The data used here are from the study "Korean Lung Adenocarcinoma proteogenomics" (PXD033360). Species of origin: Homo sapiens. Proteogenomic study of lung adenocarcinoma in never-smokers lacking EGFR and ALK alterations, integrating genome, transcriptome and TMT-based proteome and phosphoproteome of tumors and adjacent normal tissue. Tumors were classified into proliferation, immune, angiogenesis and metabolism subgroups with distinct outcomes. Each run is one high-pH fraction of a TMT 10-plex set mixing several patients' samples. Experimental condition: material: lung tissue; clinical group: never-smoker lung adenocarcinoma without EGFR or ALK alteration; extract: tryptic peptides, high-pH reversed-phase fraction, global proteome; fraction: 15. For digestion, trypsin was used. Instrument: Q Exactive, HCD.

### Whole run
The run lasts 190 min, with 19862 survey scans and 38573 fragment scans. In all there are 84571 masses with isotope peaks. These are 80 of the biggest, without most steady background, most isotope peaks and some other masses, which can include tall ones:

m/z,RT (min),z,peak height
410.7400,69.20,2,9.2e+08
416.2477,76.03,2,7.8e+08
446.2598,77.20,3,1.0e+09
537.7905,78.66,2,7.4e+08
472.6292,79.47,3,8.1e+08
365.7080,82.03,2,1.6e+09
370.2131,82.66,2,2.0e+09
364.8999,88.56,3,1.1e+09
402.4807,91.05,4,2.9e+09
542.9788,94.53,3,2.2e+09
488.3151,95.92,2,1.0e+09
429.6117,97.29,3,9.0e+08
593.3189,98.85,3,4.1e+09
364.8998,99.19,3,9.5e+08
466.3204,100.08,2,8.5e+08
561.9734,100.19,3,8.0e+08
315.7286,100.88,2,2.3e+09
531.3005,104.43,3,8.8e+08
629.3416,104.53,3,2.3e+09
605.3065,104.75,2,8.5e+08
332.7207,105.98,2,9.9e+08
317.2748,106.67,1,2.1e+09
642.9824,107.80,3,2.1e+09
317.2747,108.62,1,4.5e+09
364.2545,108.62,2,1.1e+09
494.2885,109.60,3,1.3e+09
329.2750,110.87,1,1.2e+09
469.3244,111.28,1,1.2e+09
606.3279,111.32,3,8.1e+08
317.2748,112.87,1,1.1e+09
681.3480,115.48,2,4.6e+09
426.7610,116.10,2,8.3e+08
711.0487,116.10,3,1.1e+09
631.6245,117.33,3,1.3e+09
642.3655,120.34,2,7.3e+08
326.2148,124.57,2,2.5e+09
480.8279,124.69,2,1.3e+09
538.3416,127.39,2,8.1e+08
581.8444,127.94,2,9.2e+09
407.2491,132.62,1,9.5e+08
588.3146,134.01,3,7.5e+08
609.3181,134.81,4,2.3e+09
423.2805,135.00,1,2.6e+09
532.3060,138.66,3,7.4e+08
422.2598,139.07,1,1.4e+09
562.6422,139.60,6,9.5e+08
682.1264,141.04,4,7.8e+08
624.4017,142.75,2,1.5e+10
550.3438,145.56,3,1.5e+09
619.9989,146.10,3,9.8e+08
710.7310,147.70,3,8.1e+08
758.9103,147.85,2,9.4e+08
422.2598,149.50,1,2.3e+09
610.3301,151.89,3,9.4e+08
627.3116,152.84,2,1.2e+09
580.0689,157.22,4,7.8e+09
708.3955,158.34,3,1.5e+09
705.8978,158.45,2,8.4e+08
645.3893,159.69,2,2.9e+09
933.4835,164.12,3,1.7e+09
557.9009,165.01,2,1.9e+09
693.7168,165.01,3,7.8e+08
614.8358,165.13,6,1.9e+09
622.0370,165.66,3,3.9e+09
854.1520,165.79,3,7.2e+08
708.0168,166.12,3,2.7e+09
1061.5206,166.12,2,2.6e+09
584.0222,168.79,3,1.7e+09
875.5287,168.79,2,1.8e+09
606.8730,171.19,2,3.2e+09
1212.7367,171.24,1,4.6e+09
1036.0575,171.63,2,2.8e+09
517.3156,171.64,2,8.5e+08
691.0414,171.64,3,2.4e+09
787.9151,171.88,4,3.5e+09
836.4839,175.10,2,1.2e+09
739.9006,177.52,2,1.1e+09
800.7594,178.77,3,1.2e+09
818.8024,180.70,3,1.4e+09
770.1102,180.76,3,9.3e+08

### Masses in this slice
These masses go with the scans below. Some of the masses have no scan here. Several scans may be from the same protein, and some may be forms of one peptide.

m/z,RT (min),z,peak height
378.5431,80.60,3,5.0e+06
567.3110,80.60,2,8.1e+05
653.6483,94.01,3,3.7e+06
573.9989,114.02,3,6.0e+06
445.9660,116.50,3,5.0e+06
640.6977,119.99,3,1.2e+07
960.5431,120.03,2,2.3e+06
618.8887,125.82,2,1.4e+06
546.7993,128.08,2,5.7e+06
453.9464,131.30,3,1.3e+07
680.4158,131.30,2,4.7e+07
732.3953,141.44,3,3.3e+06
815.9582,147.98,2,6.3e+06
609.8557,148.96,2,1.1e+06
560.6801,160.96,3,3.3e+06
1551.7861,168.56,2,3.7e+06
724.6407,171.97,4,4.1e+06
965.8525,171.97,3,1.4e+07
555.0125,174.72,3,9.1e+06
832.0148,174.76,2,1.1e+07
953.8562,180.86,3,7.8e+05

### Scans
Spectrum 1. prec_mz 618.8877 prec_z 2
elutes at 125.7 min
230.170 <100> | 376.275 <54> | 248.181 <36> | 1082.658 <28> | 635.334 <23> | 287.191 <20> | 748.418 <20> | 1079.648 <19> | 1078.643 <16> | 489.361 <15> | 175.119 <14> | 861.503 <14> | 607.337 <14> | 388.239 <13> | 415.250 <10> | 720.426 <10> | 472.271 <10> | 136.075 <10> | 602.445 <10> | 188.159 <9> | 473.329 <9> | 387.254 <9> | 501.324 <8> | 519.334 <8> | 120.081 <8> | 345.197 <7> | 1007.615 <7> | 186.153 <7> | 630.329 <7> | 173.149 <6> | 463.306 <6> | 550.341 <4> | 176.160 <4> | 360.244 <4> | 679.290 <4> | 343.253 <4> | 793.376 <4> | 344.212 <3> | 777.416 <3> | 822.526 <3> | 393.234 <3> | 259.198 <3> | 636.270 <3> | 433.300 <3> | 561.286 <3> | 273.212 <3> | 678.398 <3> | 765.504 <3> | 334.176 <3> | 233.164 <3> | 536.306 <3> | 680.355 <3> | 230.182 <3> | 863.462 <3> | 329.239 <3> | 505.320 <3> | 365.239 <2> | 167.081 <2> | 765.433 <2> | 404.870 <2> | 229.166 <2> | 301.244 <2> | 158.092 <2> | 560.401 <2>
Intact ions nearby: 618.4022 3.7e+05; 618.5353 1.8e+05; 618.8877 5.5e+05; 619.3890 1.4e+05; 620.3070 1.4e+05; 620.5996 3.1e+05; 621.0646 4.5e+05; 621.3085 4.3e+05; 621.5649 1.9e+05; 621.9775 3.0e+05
Ion assignments: 230.170 [cleaved tag]; 376.275 [y1]; 635.334 [b4]; 287.191 [b1]; 748.418 [b5]; 489.361 [y2]; 861.503 [b6]; 607.337 [a4]; 415.250 [b2]; 720.426 [a5]; 472.271 [b3]; 136.075 [Imm-Y]; 602.445 [y3]; 387.254 [a2]; 822.526 [y5]; 259.198 [a1]; 765.504 [y4]; 334.176 [int GYL]
Call: [TMT6plex]-GQGYLIK[TMT6plex] (secure, 99%)

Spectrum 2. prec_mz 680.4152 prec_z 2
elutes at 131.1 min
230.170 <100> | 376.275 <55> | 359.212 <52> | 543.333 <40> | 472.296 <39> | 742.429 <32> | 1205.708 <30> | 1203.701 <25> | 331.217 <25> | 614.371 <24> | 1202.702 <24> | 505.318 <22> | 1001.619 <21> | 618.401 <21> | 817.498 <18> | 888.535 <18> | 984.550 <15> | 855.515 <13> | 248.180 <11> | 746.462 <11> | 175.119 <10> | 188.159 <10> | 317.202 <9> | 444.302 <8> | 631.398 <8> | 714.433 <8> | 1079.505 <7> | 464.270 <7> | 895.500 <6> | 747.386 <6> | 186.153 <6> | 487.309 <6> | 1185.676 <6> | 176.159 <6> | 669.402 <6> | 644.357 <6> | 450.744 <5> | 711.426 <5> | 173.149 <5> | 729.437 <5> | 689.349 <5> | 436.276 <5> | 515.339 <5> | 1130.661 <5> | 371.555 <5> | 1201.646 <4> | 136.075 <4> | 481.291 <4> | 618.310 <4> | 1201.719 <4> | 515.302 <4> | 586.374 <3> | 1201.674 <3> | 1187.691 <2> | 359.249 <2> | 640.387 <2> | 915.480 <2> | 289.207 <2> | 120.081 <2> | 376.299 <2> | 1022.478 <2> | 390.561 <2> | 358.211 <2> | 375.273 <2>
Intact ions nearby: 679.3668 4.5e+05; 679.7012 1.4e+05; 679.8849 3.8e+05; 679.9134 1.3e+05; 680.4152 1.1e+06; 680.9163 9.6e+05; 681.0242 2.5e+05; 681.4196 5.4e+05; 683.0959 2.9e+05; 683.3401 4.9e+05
Ion assignments: 230.170 [cleaved tag]; 376.275 [y1]; 359.212 [b1]; 543.333 [b3]; 472.296 [b2]; 742.429 [b5]; 331.217 [a1]; 614.371 [b4]; 505.318 [y2]; 1001.619 [y7]; 618.401 [y3]; 817.498 [y5]; 888.535 [y6]; 984.550 [b7]; 855.515 [b6]; 746.462 [y4]; 444.302 [a2]; 714.433 [a5]; 487.309 [y2-H2O]; 729.437 [y4-NH3]; 515.339 [a3]; 586.374 [a4]; 359.249 [y1-NH3]
Call: [TMT6plex]-ELAAQLEK[TMT6plex] (secure, 99%)

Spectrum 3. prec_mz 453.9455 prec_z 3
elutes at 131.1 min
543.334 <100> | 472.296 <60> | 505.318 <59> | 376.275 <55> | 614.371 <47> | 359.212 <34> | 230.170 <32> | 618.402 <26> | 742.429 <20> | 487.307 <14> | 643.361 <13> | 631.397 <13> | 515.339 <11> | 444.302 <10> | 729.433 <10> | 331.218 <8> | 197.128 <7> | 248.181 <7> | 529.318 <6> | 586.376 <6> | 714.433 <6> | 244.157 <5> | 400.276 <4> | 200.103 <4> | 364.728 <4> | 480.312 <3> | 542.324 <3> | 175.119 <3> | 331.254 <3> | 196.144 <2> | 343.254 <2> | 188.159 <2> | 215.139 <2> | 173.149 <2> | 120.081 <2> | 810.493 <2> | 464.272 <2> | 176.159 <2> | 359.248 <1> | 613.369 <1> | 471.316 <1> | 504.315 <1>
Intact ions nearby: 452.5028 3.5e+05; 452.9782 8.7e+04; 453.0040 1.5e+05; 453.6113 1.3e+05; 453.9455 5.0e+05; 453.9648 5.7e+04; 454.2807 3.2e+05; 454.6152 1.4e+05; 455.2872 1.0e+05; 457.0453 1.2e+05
Same neutral mass as scan 2, in a different charge state and at about the same time. Shared peaks include scan 2's b1, b2, b3, b4, b5, y1, y2 and y3.
Ion assignments: 543.334 [b3]; 472.296 [b2]; 505.318 [y2]; 376.275 [y1]; 614.371 [b4]; 359.212 [b1]; 230.170 [cleaved tag]; 618.402 [y3]; 742.429 [b5]; 487.307 [y2-H2O]; 515.339 [a3]; 444.302 [a2]; 729.433 [y4-NH3]; 331.218 [a1]; 586.376 [a4]; 714.433 [a5]; 244.157 [y2-H2O^2]; 200.103 [int AQ]; 364.728 [y4-H2O^2]; 359.248 [y1-NH3]
Call: [TMT6plex]-ELAAQLEK[TMT6plex] (secure, 99%)

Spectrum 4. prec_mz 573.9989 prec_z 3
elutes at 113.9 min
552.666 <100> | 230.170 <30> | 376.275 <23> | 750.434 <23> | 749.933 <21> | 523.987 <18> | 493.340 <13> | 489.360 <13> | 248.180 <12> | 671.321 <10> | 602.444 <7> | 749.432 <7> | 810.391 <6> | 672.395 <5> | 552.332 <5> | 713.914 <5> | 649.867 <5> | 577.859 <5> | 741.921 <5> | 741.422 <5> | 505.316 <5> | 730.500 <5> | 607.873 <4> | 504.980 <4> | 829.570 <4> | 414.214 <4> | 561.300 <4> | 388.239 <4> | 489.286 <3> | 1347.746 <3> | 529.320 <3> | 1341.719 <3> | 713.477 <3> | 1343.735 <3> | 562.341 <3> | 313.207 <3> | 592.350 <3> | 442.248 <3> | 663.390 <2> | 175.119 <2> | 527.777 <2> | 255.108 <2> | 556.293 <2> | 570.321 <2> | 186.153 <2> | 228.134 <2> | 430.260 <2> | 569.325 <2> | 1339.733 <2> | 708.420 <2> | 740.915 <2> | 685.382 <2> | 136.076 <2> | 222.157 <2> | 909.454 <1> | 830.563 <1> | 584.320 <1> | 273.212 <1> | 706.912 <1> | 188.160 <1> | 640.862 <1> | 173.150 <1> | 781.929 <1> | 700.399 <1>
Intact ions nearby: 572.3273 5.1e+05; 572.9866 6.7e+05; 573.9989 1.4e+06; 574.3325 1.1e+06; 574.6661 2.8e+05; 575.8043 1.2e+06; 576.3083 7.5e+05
Ion assignments: 552.666 [precursor-CH4SO^3]; 230.170 [cleaved tag]; 376.275 [y1]; 493.340 [y6^2]; 489.360 [y2]; 671.321 [b4-CH4SO]; 602.444 [y3]; 672.395 [y9^2]; 730.500 [y4]; 607.873 [y8^2]; 829.570 [y5]; 713.477 [y4-NH3]; 442.248 [b2-CH4SO]; 663.390 [y9-H2O^2]; 556.293 [b3-CH4SO]
Call: [TMT6plex]-M[Oxidation]ENDRVQLLK[TMT6plex] (secure, 99%)

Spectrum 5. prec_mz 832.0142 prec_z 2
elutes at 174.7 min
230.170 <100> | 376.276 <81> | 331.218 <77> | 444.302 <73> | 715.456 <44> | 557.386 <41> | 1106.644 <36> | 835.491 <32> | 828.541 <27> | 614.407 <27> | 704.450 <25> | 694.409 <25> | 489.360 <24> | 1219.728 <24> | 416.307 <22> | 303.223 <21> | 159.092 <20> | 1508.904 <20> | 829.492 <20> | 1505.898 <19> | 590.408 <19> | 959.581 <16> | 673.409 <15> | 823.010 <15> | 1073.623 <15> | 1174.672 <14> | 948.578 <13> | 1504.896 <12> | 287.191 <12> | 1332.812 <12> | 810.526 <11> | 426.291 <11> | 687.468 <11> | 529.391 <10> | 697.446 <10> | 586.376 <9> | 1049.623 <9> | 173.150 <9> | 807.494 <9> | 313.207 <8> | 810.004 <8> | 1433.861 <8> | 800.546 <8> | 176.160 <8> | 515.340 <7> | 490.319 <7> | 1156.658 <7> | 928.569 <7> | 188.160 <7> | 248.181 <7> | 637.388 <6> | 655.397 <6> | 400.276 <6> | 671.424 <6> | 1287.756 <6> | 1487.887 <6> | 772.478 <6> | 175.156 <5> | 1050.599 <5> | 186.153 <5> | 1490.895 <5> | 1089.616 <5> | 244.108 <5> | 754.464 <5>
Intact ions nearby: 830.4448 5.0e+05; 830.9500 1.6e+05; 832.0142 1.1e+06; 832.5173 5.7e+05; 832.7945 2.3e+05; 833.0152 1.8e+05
Ion assignments: 230.170 [cleaved tag]; 376.276 [y1]; 331.218 [b1]; 444.302 [b2]; 715.456 [b5]; 557.386 [b3]; 1106.644 [y8]; 835.491 [y5]; 828.541 [b6]; 614.407 [b4]; 704.450 [y4]; 489.360 [y2]; 1219.728 [y9]; 416.307 [a2]; 303.223 [a1]; 590.408 [y3]; 959.581 [b7]; 823.010 [precursor-H2O^2]; 1073.623 [b8]; 1174.672 [b9]; 948.578 [y6]; 1332.812 [y10]; 810.526 [b6-H2O]; 426.291 [b2-H2O]; 529.391 [a3]; 697.446 [b5-H2O]; 1049.623 [y7]; 800.546 [a6]; 1156.658 [b9-H2O]; 1287.756 [b10]; 1089.616 [y8-NH3]
Call: [TMT6plex]-TILGTIMNTIK[TMT6plex] (secure, 99%)
Likely interfering peptide: [TMT6plex]-LTAASVGVQGSGWGWLGFNK[TMT6plex]/3 at m/z 831.79, with 490.319 [y2]; 515.340 [b3]; 586.376 [b4]; 637.388 [y3]; 673.409 [b5]; 694.409 [y4]; 772.478 [b6]; 807.494 [y5]; 829.492 [b7]; 928.569 [b8]; 1050.599 [y7]

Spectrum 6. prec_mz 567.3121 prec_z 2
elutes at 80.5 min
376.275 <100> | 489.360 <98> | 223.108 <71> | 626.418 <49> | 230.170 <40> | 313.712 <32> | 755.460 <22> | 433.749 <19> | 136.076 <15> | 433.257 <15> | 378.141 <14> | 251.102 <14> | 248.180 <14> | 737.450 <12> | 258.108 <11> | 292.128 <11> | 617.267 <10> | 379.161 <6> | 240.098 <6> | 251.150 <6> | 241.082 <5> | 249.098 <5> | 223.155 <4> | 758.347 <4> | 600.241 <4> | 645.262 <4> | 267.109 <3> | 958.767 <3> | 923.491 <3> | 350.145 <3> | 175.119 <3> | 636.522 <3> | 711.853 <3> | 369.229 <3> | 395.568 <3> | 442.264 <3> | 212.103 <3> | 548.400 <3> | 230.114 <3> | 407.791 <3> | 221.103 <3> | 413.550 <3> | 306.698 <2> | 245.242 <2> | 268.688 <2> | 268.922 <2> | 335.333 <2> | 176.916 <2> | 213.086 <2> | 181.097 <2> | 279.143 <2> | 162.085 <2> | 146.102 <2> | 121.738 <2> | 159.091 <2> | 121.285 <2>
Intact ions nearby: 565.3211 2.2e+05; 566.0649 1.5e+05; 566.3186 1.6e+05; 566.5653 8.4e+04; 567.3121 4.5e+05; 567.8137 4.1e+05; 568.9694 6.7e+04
Ion assignments: 376.275 [y1]; 489.360 [y2]; 223.108 [a2]; 626.418 [y3]; 230.170 [cleaved tag]; 755.460 [y4]; 433.749 [y5-NH3^2]; 136.076 [Imm-Y]; 433.257 [y5-H2O^2]; 251.102 [b2]; 737.450 [y4-H2O]; 258.108 [int QE]; 292.128 [int YQ]; 617.267 [a5]; 379.161 [b3]; 240.098 [int QE-H2O]; 251.150 [int HL]; 249.098 [int EH-H2O]; 223.155 [int HL-CO]; 758.347 [b6]; 645.262 [b5]; 267.109 [int EH]; 369.229 [y4-H2O^2]; 442.264 [y5^2]; 230.114 [int QE-CO]
Call: SYQEHLK[TMT6plex] (secure, 98%)

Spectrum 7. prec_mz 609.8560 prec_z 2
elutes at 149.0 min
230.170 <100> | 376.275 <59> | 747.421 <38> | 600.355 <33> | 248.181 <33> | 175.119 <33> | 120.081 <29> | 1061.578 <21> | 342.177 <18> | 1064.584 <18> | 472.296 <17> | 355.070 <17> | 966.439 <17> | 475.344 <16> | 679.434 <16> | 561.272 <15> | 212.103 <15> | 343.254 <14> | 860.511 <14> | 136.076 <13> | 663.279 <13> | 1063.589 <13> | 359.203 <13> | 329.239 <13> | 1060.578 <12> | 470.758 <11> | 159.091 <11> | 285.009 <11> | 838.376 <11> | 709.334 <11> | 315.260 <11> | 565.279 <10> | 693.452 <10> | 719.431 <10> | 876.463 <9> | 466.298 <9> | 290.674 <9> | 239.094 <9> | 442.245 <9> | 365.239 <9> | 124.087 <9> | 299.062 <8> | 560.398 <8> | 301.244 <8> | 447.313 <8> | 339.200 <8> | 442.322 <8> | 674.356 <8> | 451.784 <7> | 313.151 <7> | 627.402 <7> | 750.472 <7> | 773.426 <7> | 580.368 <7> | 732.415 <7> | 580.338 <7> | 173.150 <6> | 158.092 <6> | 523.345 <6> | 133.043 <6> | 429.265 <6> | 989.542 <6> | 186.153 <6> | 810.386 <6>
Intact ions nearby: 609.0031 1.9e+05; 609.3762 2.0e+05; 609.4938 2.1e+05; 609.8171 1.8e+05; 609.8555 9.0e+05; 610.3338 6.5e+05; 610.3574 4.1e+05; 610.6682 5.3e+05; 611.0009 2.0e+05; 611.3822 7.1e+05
Ion assignments: 230.170 [cleaved tag]; 747.421 [b4]; 600.355 [b3]; 175.119 [y1]; 120.081 [Imm-F]; 342.177 [y3-NH3]; 472.296 [b2]; 343.254 [b1]; 860.511 [b5]; 359.203 [y3]; 315.260 [a1]; 719.431 [a4]; 876.463 [y7]; 158.092 [y1-NH3]
Call: [TMT6plex]-LEQFIPSR (secure, 98%)

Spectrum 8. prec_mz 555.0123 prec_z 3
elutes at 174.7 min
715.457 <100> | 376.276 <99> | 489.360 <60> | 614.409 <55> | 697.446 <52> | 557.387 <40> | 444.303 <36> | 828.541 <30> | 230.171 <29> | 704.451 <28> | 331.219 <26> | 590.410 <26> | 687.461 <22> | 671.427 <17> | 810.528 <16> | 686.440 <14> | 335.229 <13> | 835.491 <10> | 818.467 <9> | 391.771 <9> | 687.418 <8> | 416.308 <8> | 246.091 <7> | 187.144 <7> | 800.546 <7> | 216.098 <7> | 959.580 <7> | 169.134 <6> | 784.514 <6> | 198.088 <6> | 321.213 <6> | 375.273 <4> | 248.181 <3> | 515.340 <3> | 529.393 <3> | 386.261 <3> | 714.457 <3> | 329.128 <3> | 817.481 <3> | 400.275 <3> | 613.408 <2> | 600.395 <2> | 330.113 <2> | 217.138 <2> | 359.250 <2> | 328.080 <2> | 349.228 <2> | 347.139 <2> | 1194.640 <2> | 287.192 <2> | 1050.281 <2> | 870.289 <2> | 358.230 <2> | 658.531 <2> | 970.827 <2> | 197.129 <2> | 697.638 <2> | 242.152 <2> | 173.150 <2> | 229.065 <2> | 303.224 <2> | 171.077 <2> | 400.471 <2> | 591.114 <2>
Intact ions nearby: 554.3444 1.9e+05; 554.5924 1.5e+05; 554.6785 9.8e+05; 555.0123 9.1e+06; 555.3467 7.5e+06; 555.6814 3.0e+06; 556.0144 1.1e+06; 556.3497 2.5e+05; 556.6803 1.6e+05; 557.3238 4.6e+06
The same neutral mass as scan 5, in a different charge state and at about the same time. Shared peaks include that scan's b5, b6, b7, y1, y2, y3, y4 and y5.
Ion assignments: 715.457 [b5]; 376.276 [y1]; 489.360 [y2]; 614.409 [b4]; 697.446 [b5-H2O]; 557.387 [b3]; 444.303 [b2]; 828.541 [b6]; 230.171 [cleaved tag]; 704.451 [y4]; 331.219 [b1]; 590.410 [y3]; 687.461 [a5]; 810.528 [b6-H2O]; 686.440 [y4-H2O]; 835.491 [y5]; 818.467 [y5-NH3]; 416.308 [a2]; 246.091 [int MN]; 800.546 [a6]; 216.098 [int NT]; 959.580 [b7]; 198.088 [int NT-H2O]; 529.393 [a3]; 329.128 [int MNT-H2O]; 817.481 [y5-H2O]; 359.250 [y1-NH3]; 347.139 [int MNT]; 287.192 [y3-NH3^2]; 303.224 [a1]
Call: [TMT6plex]-TILGTIMNTIK[TMT6plex] (secure, 99%)

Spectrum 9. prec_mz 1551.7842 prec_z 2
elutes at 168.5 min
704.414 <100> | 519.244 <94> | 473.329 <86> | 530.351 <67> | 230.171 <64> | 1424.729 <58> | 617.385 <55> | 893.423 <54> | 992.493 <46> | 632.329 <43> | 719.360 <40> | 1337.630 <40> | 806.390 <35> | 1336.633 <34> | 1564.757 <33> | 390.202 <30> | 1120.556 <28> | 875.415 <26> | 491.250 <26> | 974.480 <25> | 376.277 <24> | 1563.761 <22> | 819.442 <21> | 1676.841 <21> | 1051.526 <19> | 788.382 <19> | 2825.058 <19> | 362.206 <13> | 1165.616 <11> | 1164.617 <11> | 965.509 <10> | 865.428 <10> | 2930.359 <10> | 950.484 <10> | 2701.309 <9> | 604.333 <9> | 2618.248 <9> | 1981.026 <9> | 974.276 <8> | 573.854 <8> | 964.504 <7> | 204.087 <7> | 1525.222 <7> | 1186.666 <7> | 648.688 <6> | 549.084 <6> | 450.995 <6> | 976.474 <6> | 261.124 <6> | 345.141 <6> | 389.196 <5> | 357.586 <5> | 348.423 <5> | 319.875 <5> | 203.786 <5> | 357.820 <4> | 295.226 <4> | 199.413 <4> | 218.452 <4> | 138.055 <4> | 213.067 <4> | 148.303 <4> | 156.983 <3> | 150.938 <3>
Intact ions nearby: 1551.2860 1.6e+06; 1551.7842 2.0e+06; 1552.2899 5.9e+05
Ion assignments: 704.414 [y5]; 519.244 [b2]; 473.329 [y2]; 530.351 [y3]; 230.171 [cleaved tag]; 1424.729 [y11]; 617.385 [y4]; 893.423 [b6]; 992.493 [b7]; 632.329 [b3]; 719.360 [b4]; 1337.630 [b10 13C]; 806.390 [b5]; 1336.633 [b10]; 1564.757 [b12 13C]; 390.202 [b1]; 1120.556 [b8]; 875.415 [b6-H2O]; 491.250 [a2]; 974.480 [b7-H2O]; 376.277 [y1]; 1563.761 [b12]; 819.442 [y6]; 1676.841 [b13]; 1051.526 [y8]; 788.382 [b5-H2O]; 362.206 [a1]; 1165.616 [y9 13C]; 1164.617 [y9]; 965.509 [a7 13C]; 865.428 [a6]; 950.484 [y7]; 604.333 [a3]; 1981.026 [y16]; 964.504 [a7]; 261.124 [int PY]; 345.141 [int QTD]
Call: [TMT6plex]-C[Carbamidomethyl]ELSSSVQTDINLPYLTMDSSGPK[TMT6plex] as its M+2 isotope (secure, 99%)

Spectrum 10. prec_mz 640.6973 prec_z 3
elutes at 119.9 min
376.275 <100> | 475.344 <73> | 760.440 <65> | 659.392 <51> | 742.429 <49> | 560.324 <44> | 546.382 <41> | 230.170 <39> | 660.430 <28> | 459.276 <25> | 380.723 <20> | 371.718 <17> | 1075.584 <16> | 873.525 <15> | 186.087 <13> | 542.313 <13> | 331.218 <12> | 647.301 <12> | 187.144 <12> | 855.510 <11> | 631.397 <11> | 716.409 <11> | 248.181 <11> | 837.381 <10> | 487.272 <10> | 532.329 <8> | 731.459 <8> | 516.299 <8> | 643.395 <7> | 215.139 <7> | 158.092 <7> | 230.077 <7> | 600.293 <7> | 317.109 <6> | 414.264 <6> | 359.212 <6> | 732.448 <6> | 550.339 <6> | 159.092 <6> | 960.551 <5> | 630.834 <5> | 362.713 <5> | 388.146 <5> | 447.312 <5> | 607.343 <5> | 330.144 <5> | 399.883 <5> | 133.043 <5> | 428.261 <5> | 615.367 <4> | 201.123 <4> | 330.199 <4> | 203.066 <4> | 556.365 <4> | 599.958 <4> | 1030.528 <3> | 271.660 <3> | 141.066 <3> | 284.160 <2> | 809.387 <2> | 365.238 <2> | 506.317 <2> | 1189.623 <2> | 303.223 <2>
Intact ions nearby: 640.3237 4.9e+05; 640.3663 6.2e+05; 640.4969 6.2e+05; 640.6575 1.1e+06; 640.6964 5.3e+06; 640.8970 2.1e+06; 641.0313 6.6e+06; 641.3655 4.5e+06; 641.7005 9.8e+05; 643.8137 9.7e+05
Ion assignments: 376.275 [y1]; 475.344 [y2]; 760.440 [b5]; 659.392 [b4]; 742.429 [b5-H2O]; 560.324 [b3]; 546.382 [y3]; 230.170 [cleaved tag]; 660.430 [y4]; 459.276 [b2]; 1075.584 [b8]; 873.525 [b6]; 186.087 [int NA]; 542.313 [b3-H2O]; 331.218 [b1]; 187.144 [int TI-CO]; 855.510 [b6-H2O]; 631.397 [a4]; 532.329 [a3]; 731.459 [y5]; 643.395 [y4-NH3]; 215.139 [int TI]; 158.092 [int NA-CO]; 230.077 [int DN]; 317.109 [int SDN]; 732.448 [a5]; 960.551 [b7]; 388.146 [int SDNA]; 201.123 [int TV]; 203.066 [int SD]; 1030.528 [y8-NH3]; 1189.623 [b9]; 303.223 [a1]
Call: [TMT6plex]-TQTVTISDNANAVK[TMT6plex] (secure, 99%)

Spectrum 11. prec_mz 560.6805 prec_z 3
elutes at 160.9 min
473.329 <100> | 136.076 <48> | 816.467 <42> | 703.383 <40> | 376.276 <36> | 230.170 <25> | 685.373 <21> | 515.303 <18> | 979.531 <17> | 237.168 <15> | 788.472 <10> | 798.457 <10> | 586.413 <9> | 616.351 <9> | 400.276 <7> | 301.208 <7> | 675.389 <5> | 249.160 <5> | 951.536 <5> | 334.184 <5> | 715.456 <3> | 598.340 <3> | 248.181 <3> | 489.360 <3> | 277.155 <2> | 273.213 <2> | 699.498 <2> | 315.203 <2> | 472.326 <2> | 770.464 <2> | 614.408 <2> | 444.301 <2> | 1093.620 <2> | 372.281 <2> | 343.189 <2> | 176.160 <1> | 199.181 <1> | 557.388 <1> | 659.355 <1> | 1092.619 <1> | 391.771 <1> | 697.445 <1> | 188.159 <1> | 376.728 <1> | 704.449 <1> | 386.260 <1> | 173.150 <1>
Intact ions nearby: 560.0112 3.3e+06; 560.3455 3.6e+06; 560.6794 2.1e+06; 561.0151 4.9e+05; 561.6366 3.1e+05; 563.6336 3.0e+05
Ion assignments: 376.276 [y1]; 230.170 [cleaved tag]; 586.413 [a4]; 715.456 [b5]; 489.360 [y2]; 614.408 [b4]; 444.301 [b2]; 557.388 [b3]; 697.445 [b5-H2O]; 704.449 [y4]
Call: [TMT6plex]-TILGTIM[Oxidation]NTIK[TMT6plex] as its M+1 isotope (probable, 85%)

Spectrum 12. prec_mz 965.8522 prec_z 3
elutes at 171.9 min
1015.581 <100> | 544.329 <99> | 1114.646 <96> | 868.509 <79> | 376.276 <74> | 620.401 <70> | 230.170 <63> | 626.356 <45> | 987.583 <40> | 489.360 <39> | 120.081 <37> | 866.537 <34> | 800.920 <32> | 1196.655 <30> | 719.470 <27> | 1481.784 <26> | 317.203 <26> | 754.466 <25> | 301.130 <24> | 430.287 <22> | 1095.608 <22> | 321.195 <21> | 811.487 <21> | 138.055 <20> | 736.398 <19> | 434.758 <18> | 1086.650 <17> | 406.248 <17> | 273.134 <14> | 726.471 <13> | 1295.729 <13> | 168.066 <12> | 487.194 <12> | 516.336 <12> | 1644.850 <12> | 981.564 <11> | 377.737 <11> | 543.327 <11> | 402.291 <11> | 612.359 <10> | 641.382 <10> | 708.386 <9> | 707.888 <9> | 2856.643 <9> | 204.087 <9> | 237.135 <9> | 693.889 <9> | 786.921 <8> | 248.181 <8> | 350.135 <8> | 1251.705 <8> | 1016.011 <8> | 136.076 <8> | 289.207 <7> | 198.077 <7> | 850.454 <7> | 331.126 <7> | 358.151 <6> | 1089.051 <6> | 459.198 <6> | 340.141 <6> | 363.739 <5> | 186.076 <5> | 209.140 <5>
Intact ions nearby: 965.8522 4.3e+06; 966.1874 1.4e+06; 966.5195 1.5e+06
Ion assignments: 1015.581 [b8]; 544.329 [b3]; 1114.646 [b9]; 868.509 [b7]; 376.276 [y1]; 620.401 [y3]; 230.170 [cleaved tag]; 626.356 [b10^2]; 987.583 [a8]; 489.360 [y2]; 120.081 [Imm-F]; 866.537 [y5]; 800.920 [b13^2]; 1196.655 [y8]; 719.470 [y4]; 1481.784 [y11]; 317.203 [b1]; 754.466 [b5]; 301.130 [int HY]; 430.287 [b2]; 1095.608 [y7]; 811.487 [b6]; 736.398 [b12^2]; 1086.650 [a9]; 273.134 [int HY-CO]; 726.471 [a5]; 1295.729 [y9]; 487.194 [int HYGE]; 516.336 [a3]; 1644.850 [y12]; 981.564 [y6]; 402.291 [a2]; 641.382 [b4]; 708.386 [b11^2 13C]; 707.888 [b11^2]; 237.135 [int VH]; 350.135 [int YGE]; 1251.705 [b10]; 136.076 [Imm-Y]; 289.207 [a1]; 850.454 [b14^2]; 331.126 [int TND]; 358.151 [int HYG]; 1089.051 [b18^2]; 209.140 [int VH-CO]
Call: [TMT6plex]-SINPLGGFVHYGEVTNDFVMLK[TMT6plex] (secure, 99%)

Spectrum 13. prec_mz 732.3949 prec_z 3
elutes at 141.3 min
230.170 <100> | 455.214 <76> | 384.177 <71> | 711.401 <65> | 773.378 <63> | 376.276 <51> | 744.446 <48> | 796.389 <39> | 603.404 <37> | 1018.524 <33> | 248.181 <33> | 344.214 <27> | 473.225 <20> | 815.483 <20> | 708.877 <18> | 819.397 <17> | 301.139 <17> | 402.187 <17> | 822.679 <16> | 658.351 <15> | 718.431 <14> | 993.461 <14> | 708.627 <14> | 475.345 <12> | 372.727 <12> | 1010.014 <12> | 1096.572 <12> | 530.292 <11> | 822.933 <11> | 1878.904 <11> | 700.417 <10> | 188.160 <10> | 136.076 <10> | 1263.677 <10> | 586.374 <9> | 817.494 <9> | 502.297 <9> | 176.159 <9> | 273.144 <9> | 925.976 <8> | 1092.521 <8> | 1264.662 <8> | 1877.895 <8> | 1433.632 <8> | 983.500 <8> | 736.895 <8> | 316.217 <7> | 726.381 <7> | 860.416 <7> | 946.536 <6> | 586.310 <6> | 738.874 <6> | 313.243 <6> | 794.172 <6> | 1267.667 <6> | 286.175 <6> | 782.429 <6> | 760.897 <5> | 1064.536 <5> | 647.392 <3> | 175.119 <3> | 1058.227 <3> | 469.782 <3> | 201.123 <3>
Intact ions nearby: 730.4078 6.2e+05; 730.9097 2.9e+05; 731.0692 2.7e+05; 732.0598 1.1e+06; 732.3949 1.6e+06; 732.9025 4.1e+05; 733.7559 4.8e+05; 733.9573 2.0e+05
Ion assignments: 230.170 [cleaved tag]; 711.401 [y10^2]; 773.378 [b4]; 376.276 [y1]; 796.389 [b11^2]; 603.404 [y3]; 344.214 [b1]; 658.351 [b3]; 718.431 [y4]; 993.461 [b6]; 475.345 [y2]; 530.292 [b2]; 700.417 [y4-H2O]; 136.076 [Imm-Y]; 586.374 [y3-NH3]; 817.494 [y5]; 502.297 [a2]; 925.976 [y13^2]; 1092.521 [b7]; 316.217 [a1]; 726.381 [precursor-NH3^3]; 860.416 [b12^2]; 946.536 [y6]; 738.874 [b10^2]; 1064.536 [a7]
Call: [TMT6plex]-NWQDYGVREVDQVK[TMT6plex] as its M+1 isotope (secure, 99%)

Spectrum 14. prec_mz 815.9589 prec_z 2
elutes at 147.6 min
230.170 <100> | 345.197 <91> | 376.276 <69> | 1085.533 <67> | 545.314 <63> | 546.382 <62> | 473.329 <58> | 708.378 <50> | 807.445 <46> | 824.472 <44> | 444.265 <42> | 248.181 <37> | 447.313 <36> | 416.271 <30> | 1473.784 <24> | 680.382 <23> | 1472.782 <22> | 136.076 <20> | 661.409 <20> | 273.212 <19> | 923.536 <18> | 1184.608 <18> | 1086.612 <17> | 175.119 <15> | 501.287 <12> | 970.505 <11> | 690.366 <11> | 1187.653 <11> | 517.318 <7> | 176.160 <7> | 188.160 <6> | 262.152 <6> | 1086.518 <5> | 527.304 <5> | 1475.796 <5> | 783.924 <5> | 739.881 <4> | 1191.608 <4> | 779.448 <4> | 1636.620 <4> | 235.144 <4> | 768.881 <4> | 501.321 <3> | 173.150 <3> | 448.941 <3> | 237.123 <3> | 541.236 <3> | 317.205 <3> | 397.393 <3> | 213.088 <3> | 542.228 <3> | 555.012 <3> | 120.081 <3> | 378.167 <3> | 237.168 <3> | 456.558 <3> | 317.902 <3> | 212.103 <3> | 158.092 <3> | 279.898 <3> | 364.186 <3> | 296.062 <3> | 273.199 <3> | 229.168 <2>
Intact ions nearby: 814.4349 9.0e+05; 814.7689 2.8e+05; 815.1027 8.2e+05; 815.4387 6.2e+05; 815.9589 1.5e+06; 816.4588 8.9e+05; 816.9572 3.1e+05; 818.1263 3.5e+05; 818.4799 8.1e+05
Ion assignments: 230.170 [cleaved tag]; 345.197 [b1]; 376.276 [y1]; 1085.533 [b7]; 545.314 [b3]; 546.382 [y3]; 708.378 [b4]; 807.445 [b5]; 824.472 [y5]; 444.265 [b2]; 447.313 [y2]; 416.271 [a2]; 680.382 [a4]; 136.076 [Imm-Y]; 661.409 [y4]; 923.536 [y6]; 1184.608 [b8]; 1086.612 [y7]; 970.505 [b6]; 690.366 [b4-H2O]; 1187.653 [y8]; 517.318 [a3]; 527.304 [b3-H2O]; 779.448 [a5]; 317.205 [a1]; 378.167 [int VYD]; 364.186 [int VTY]
Call: [TMT6plex]-DVTYVYDVAK[TMT6plex] (secure, 99%)

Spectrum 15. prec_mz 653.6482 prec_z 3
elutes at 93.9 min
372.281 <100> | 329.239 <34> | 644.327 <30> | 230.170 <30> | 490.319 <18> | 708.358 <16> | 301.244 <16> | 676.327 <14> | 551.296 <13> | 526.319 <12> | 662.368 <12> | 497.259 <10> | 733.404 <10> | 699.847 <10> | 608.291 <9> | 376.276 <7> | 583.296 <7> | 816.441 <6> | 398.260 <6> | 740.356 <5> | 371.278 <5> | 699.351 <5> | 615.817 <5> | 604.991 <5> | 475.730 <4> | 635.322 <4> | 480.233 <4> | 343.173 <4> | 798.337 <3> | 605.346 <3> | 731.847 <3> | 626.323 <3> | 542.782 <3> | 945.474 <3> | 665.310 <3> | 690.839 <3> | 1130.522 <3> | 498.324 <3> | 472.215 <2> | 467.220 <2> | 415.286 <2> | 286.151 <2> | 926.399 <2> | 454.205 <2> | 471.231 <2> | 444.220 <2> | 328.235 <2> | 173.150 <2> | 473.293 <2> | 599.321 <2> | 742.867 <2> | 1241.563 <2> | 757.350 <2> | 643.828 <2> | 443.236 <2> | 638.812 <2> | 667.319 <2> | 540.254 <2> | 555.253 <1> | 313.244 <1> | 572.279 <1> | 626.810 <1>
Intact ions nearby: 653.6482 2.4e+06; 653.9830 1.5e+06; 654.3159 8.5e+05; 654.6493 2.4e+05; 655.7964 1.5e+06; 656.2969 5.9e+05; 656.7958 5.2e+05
Ion assignments: 329.239 [b1]; 644.327 [y10-CH4SO^2]; 230.170 [cleaved tag]; 490.319 [y2]; 708.358 [y11-CH4SO^2]; 301.244 [a1]; 676.327 [y10^2]; 551.296 [y8-CH4SO^2]; 662.368 [y4]; 733.404 [y5]; 608.291 [b3]; 376.276 [y1]; 583.296 [y8^2]; 816.441 [y6-CH4SO]; 740.356 [y11^2]; 475.730 [b6^2]; 480.233 [b2]; 343.173 [int GER]; 605.346 [y3]; 731.847 [y11-NH3^2]; 665.310 [b4]; 472.215 [int GERE]; 467.220 [b6-NH3^2]; 471.231 [int QGER]; 473.293 [y2-NH3]; 638.812 [y9-H2O^2]; 667.319 [y10-H2O^2]; 540.254 [b7^2]
Call: [TMT6plex]-VC[Trioxidation]QGEREM[Oxidation]AGDNK[TMT6plex] (probable, 90%)

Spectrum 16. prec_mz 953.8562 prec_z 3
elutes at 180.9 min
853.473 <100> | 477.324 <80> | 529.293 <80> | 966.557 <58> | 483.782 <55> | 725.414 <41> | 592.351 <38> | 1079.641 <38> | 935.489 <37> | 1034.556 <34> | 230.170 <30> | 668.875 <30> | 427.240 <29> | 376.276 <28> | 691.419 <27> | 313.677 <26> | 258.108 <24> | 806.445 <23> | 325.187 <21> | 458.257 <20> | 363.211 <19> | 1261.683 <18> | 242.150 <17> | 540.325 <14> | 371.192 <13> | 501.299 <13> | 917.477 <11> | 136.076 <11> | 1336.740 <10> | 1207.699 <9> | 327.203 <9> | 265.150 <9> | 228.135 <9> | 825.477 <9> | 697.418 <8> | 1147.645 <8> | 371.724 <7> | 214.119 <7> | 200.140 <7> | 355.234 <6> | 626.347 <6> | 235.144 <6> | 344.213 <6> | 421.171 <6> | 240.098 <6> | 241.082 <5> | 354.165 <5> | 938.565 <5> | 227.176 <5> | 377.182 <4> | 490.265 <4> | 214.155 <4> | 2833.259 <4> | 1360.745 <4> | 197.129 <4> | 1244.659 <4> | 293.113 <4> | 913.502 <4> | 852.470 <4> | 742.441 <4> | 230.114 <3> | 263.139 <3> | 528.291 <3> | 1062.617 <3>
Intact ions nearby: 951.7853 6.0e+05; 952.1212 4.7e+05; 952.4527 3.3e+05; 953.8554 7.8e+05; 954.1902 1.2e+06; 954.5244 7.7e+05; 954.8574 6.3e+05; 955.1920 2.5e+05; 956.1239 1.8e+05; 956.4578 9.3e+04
Ion assignments: 853.473 [b6]; 477.324 [y2]; 529.293 [b3]; 966.557 [b7]; 725.414 [b5]; 592.351 [y3]; 1079.641 [b8]; 935.489 [y6]; 1034.556 [y7]; 230.170 [cleaved tag]; 376.276 [y1]; 691.419 [y4]; 258.108 [int QE]; 806.445 [y5]; 325.187 [int PVQ]; 458.257 [b2]; 1261.683 [y9]; 242.150 [int QI]; 371.192 [int LQE]; 501.299 [a3]; 917.477 [y6-H2O]; 136.076 [Imm-Y]; 1336.740 [b10]; 1207.699 [b9]; 327.203 [int VNL]; 228.135 [int VQ]; 825.477 [a6]; 697.418 [a5]; 1147.645 [y8]; 214.119 [int VN]; 200.140 [int VQ-CO]; 355.234 [int QIL]; 626.347 [b4]; 235.144 [int YV-CO]; 344.213 [b1]; 421.171 [int QEY]; 240.098 [int QE-H2O]; 938.565 [a7]; 227.176 [int IL]; 377.182 [int YVN]; 490.265 [int YVNL]; 214.155 [int QI-CO]; 1360.745 [y10]; 197.129 [int PV]; 1244.659 [y9-NH3]; 293.113 [int EY]; 230.114 [int QE-CO]; 263.139 [int YV]; 1062.617 [b8-NH3]
Call: [TMT6plex]-NNAPVQILQEYVNLVEDVDTK[TMT6plex] (secure, 99%)

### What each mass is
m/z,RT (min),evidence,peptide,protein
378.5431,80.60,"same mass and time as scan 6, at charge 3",SYQEHLK[TMT6plex],GBP1
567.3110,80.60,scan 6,SYQEHLK[TMT6plex],GBP1
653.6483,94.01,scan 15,[TMT6plex]-VC[Trioxidation]QGEREM[Oxidation]AGDNK[TMT6plex],HSPA9
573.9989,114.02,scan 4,[TMT6plex]-M[Oxidation]ENDRVQLLK[TMT6plex],GBP1
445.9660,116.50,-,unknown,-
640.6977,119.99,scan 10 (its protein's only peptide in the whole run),[TMT6plex]-TQTVTISDNANAVK[TMT6plex],EPB41 (rests on one peptide)
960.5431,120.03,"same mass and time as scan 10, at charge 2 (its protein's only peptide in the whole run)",[TMT6plex]-TQTVTISDNANAVK[TMT6plex],EPB41 (rests on one peptide)
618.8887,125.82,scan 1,[TMT6plex]-GQGYLIK[TMT6plex],RPL3
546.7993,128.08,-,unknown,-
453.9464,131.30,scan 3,[TMT6plex]-ELAAQLEK[TMT6plex],GBP1
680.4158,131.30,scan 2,[TMT6plex]-ELAAQLEK[TMT6plex],GBP1
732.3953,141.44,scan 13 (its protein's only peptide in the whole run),[TMT6plex]-NWQDYGVREVDQVK[TMT6plex] as its M+1 isotope,MZB1 (rests on one peptide)
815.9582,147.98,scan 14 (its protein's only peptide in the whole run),[TMT6plex]-DVTYVYDVAK[TMT6plex],NEK7 (rests on one peptide)
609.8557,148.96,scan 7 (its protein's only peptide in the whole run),[TMT6plex]-LEQFIPSR,CHKA (rests on one peptide)
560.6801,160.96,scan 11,[TMT6plex]-TILGTIM[Oxidation]NTIK[TMT6plex] as its M+1 isotope,FKBP15
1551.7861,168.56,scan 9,[TMT6plex]-C[Carbamidomethyl]ELSSSVQTDINLPYLTMDSSGPK[TMT6plex] as its M+2 isotope,HSPA9
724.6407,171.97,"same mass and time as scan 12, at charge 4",[TMT6plex]-SINPLGGFVHYGEVTNDFVMLK[TMT6plex],RPL3
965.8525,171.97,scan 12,[TMT6plex]-SINPLGGFVHYGEVTNDFVMLK[TMT6plex],RPL3
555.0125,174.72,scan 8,[TMT6plex]-TILGTIMNTIK[TMT6plex],FKBP15
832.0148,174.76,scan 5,[TMT6plex]-TILGTIMNTIK[TMT6plex],FKBP15
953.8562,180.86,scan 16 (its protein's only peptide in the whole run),[TMT6plex]-NNAPVQILQEYVNLVEDVDTK[TMT6plex],VIPAS39 (rests on one peptide)

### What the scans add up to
- Scans 1 and 12: 2 peptides of Large ribosomal subunit protein uL3 (RPL3, P39023). These scans cover residues 288-294 and 313-334 of its 403 residues.
- Scans 2, 3, 4 and 6: 3 peptides of Guanylate-binding protein 1 (GBP1, P32455). These scans cover residues 383-390, 523-529 and 535-544 of its 592 residues.
- Scans 9 and 15: 2 peptides of Stress-70 protein, mitochondrial (HSPA9, P38646). These scans cover residues 317-340 and 486-498 of its 679 residues.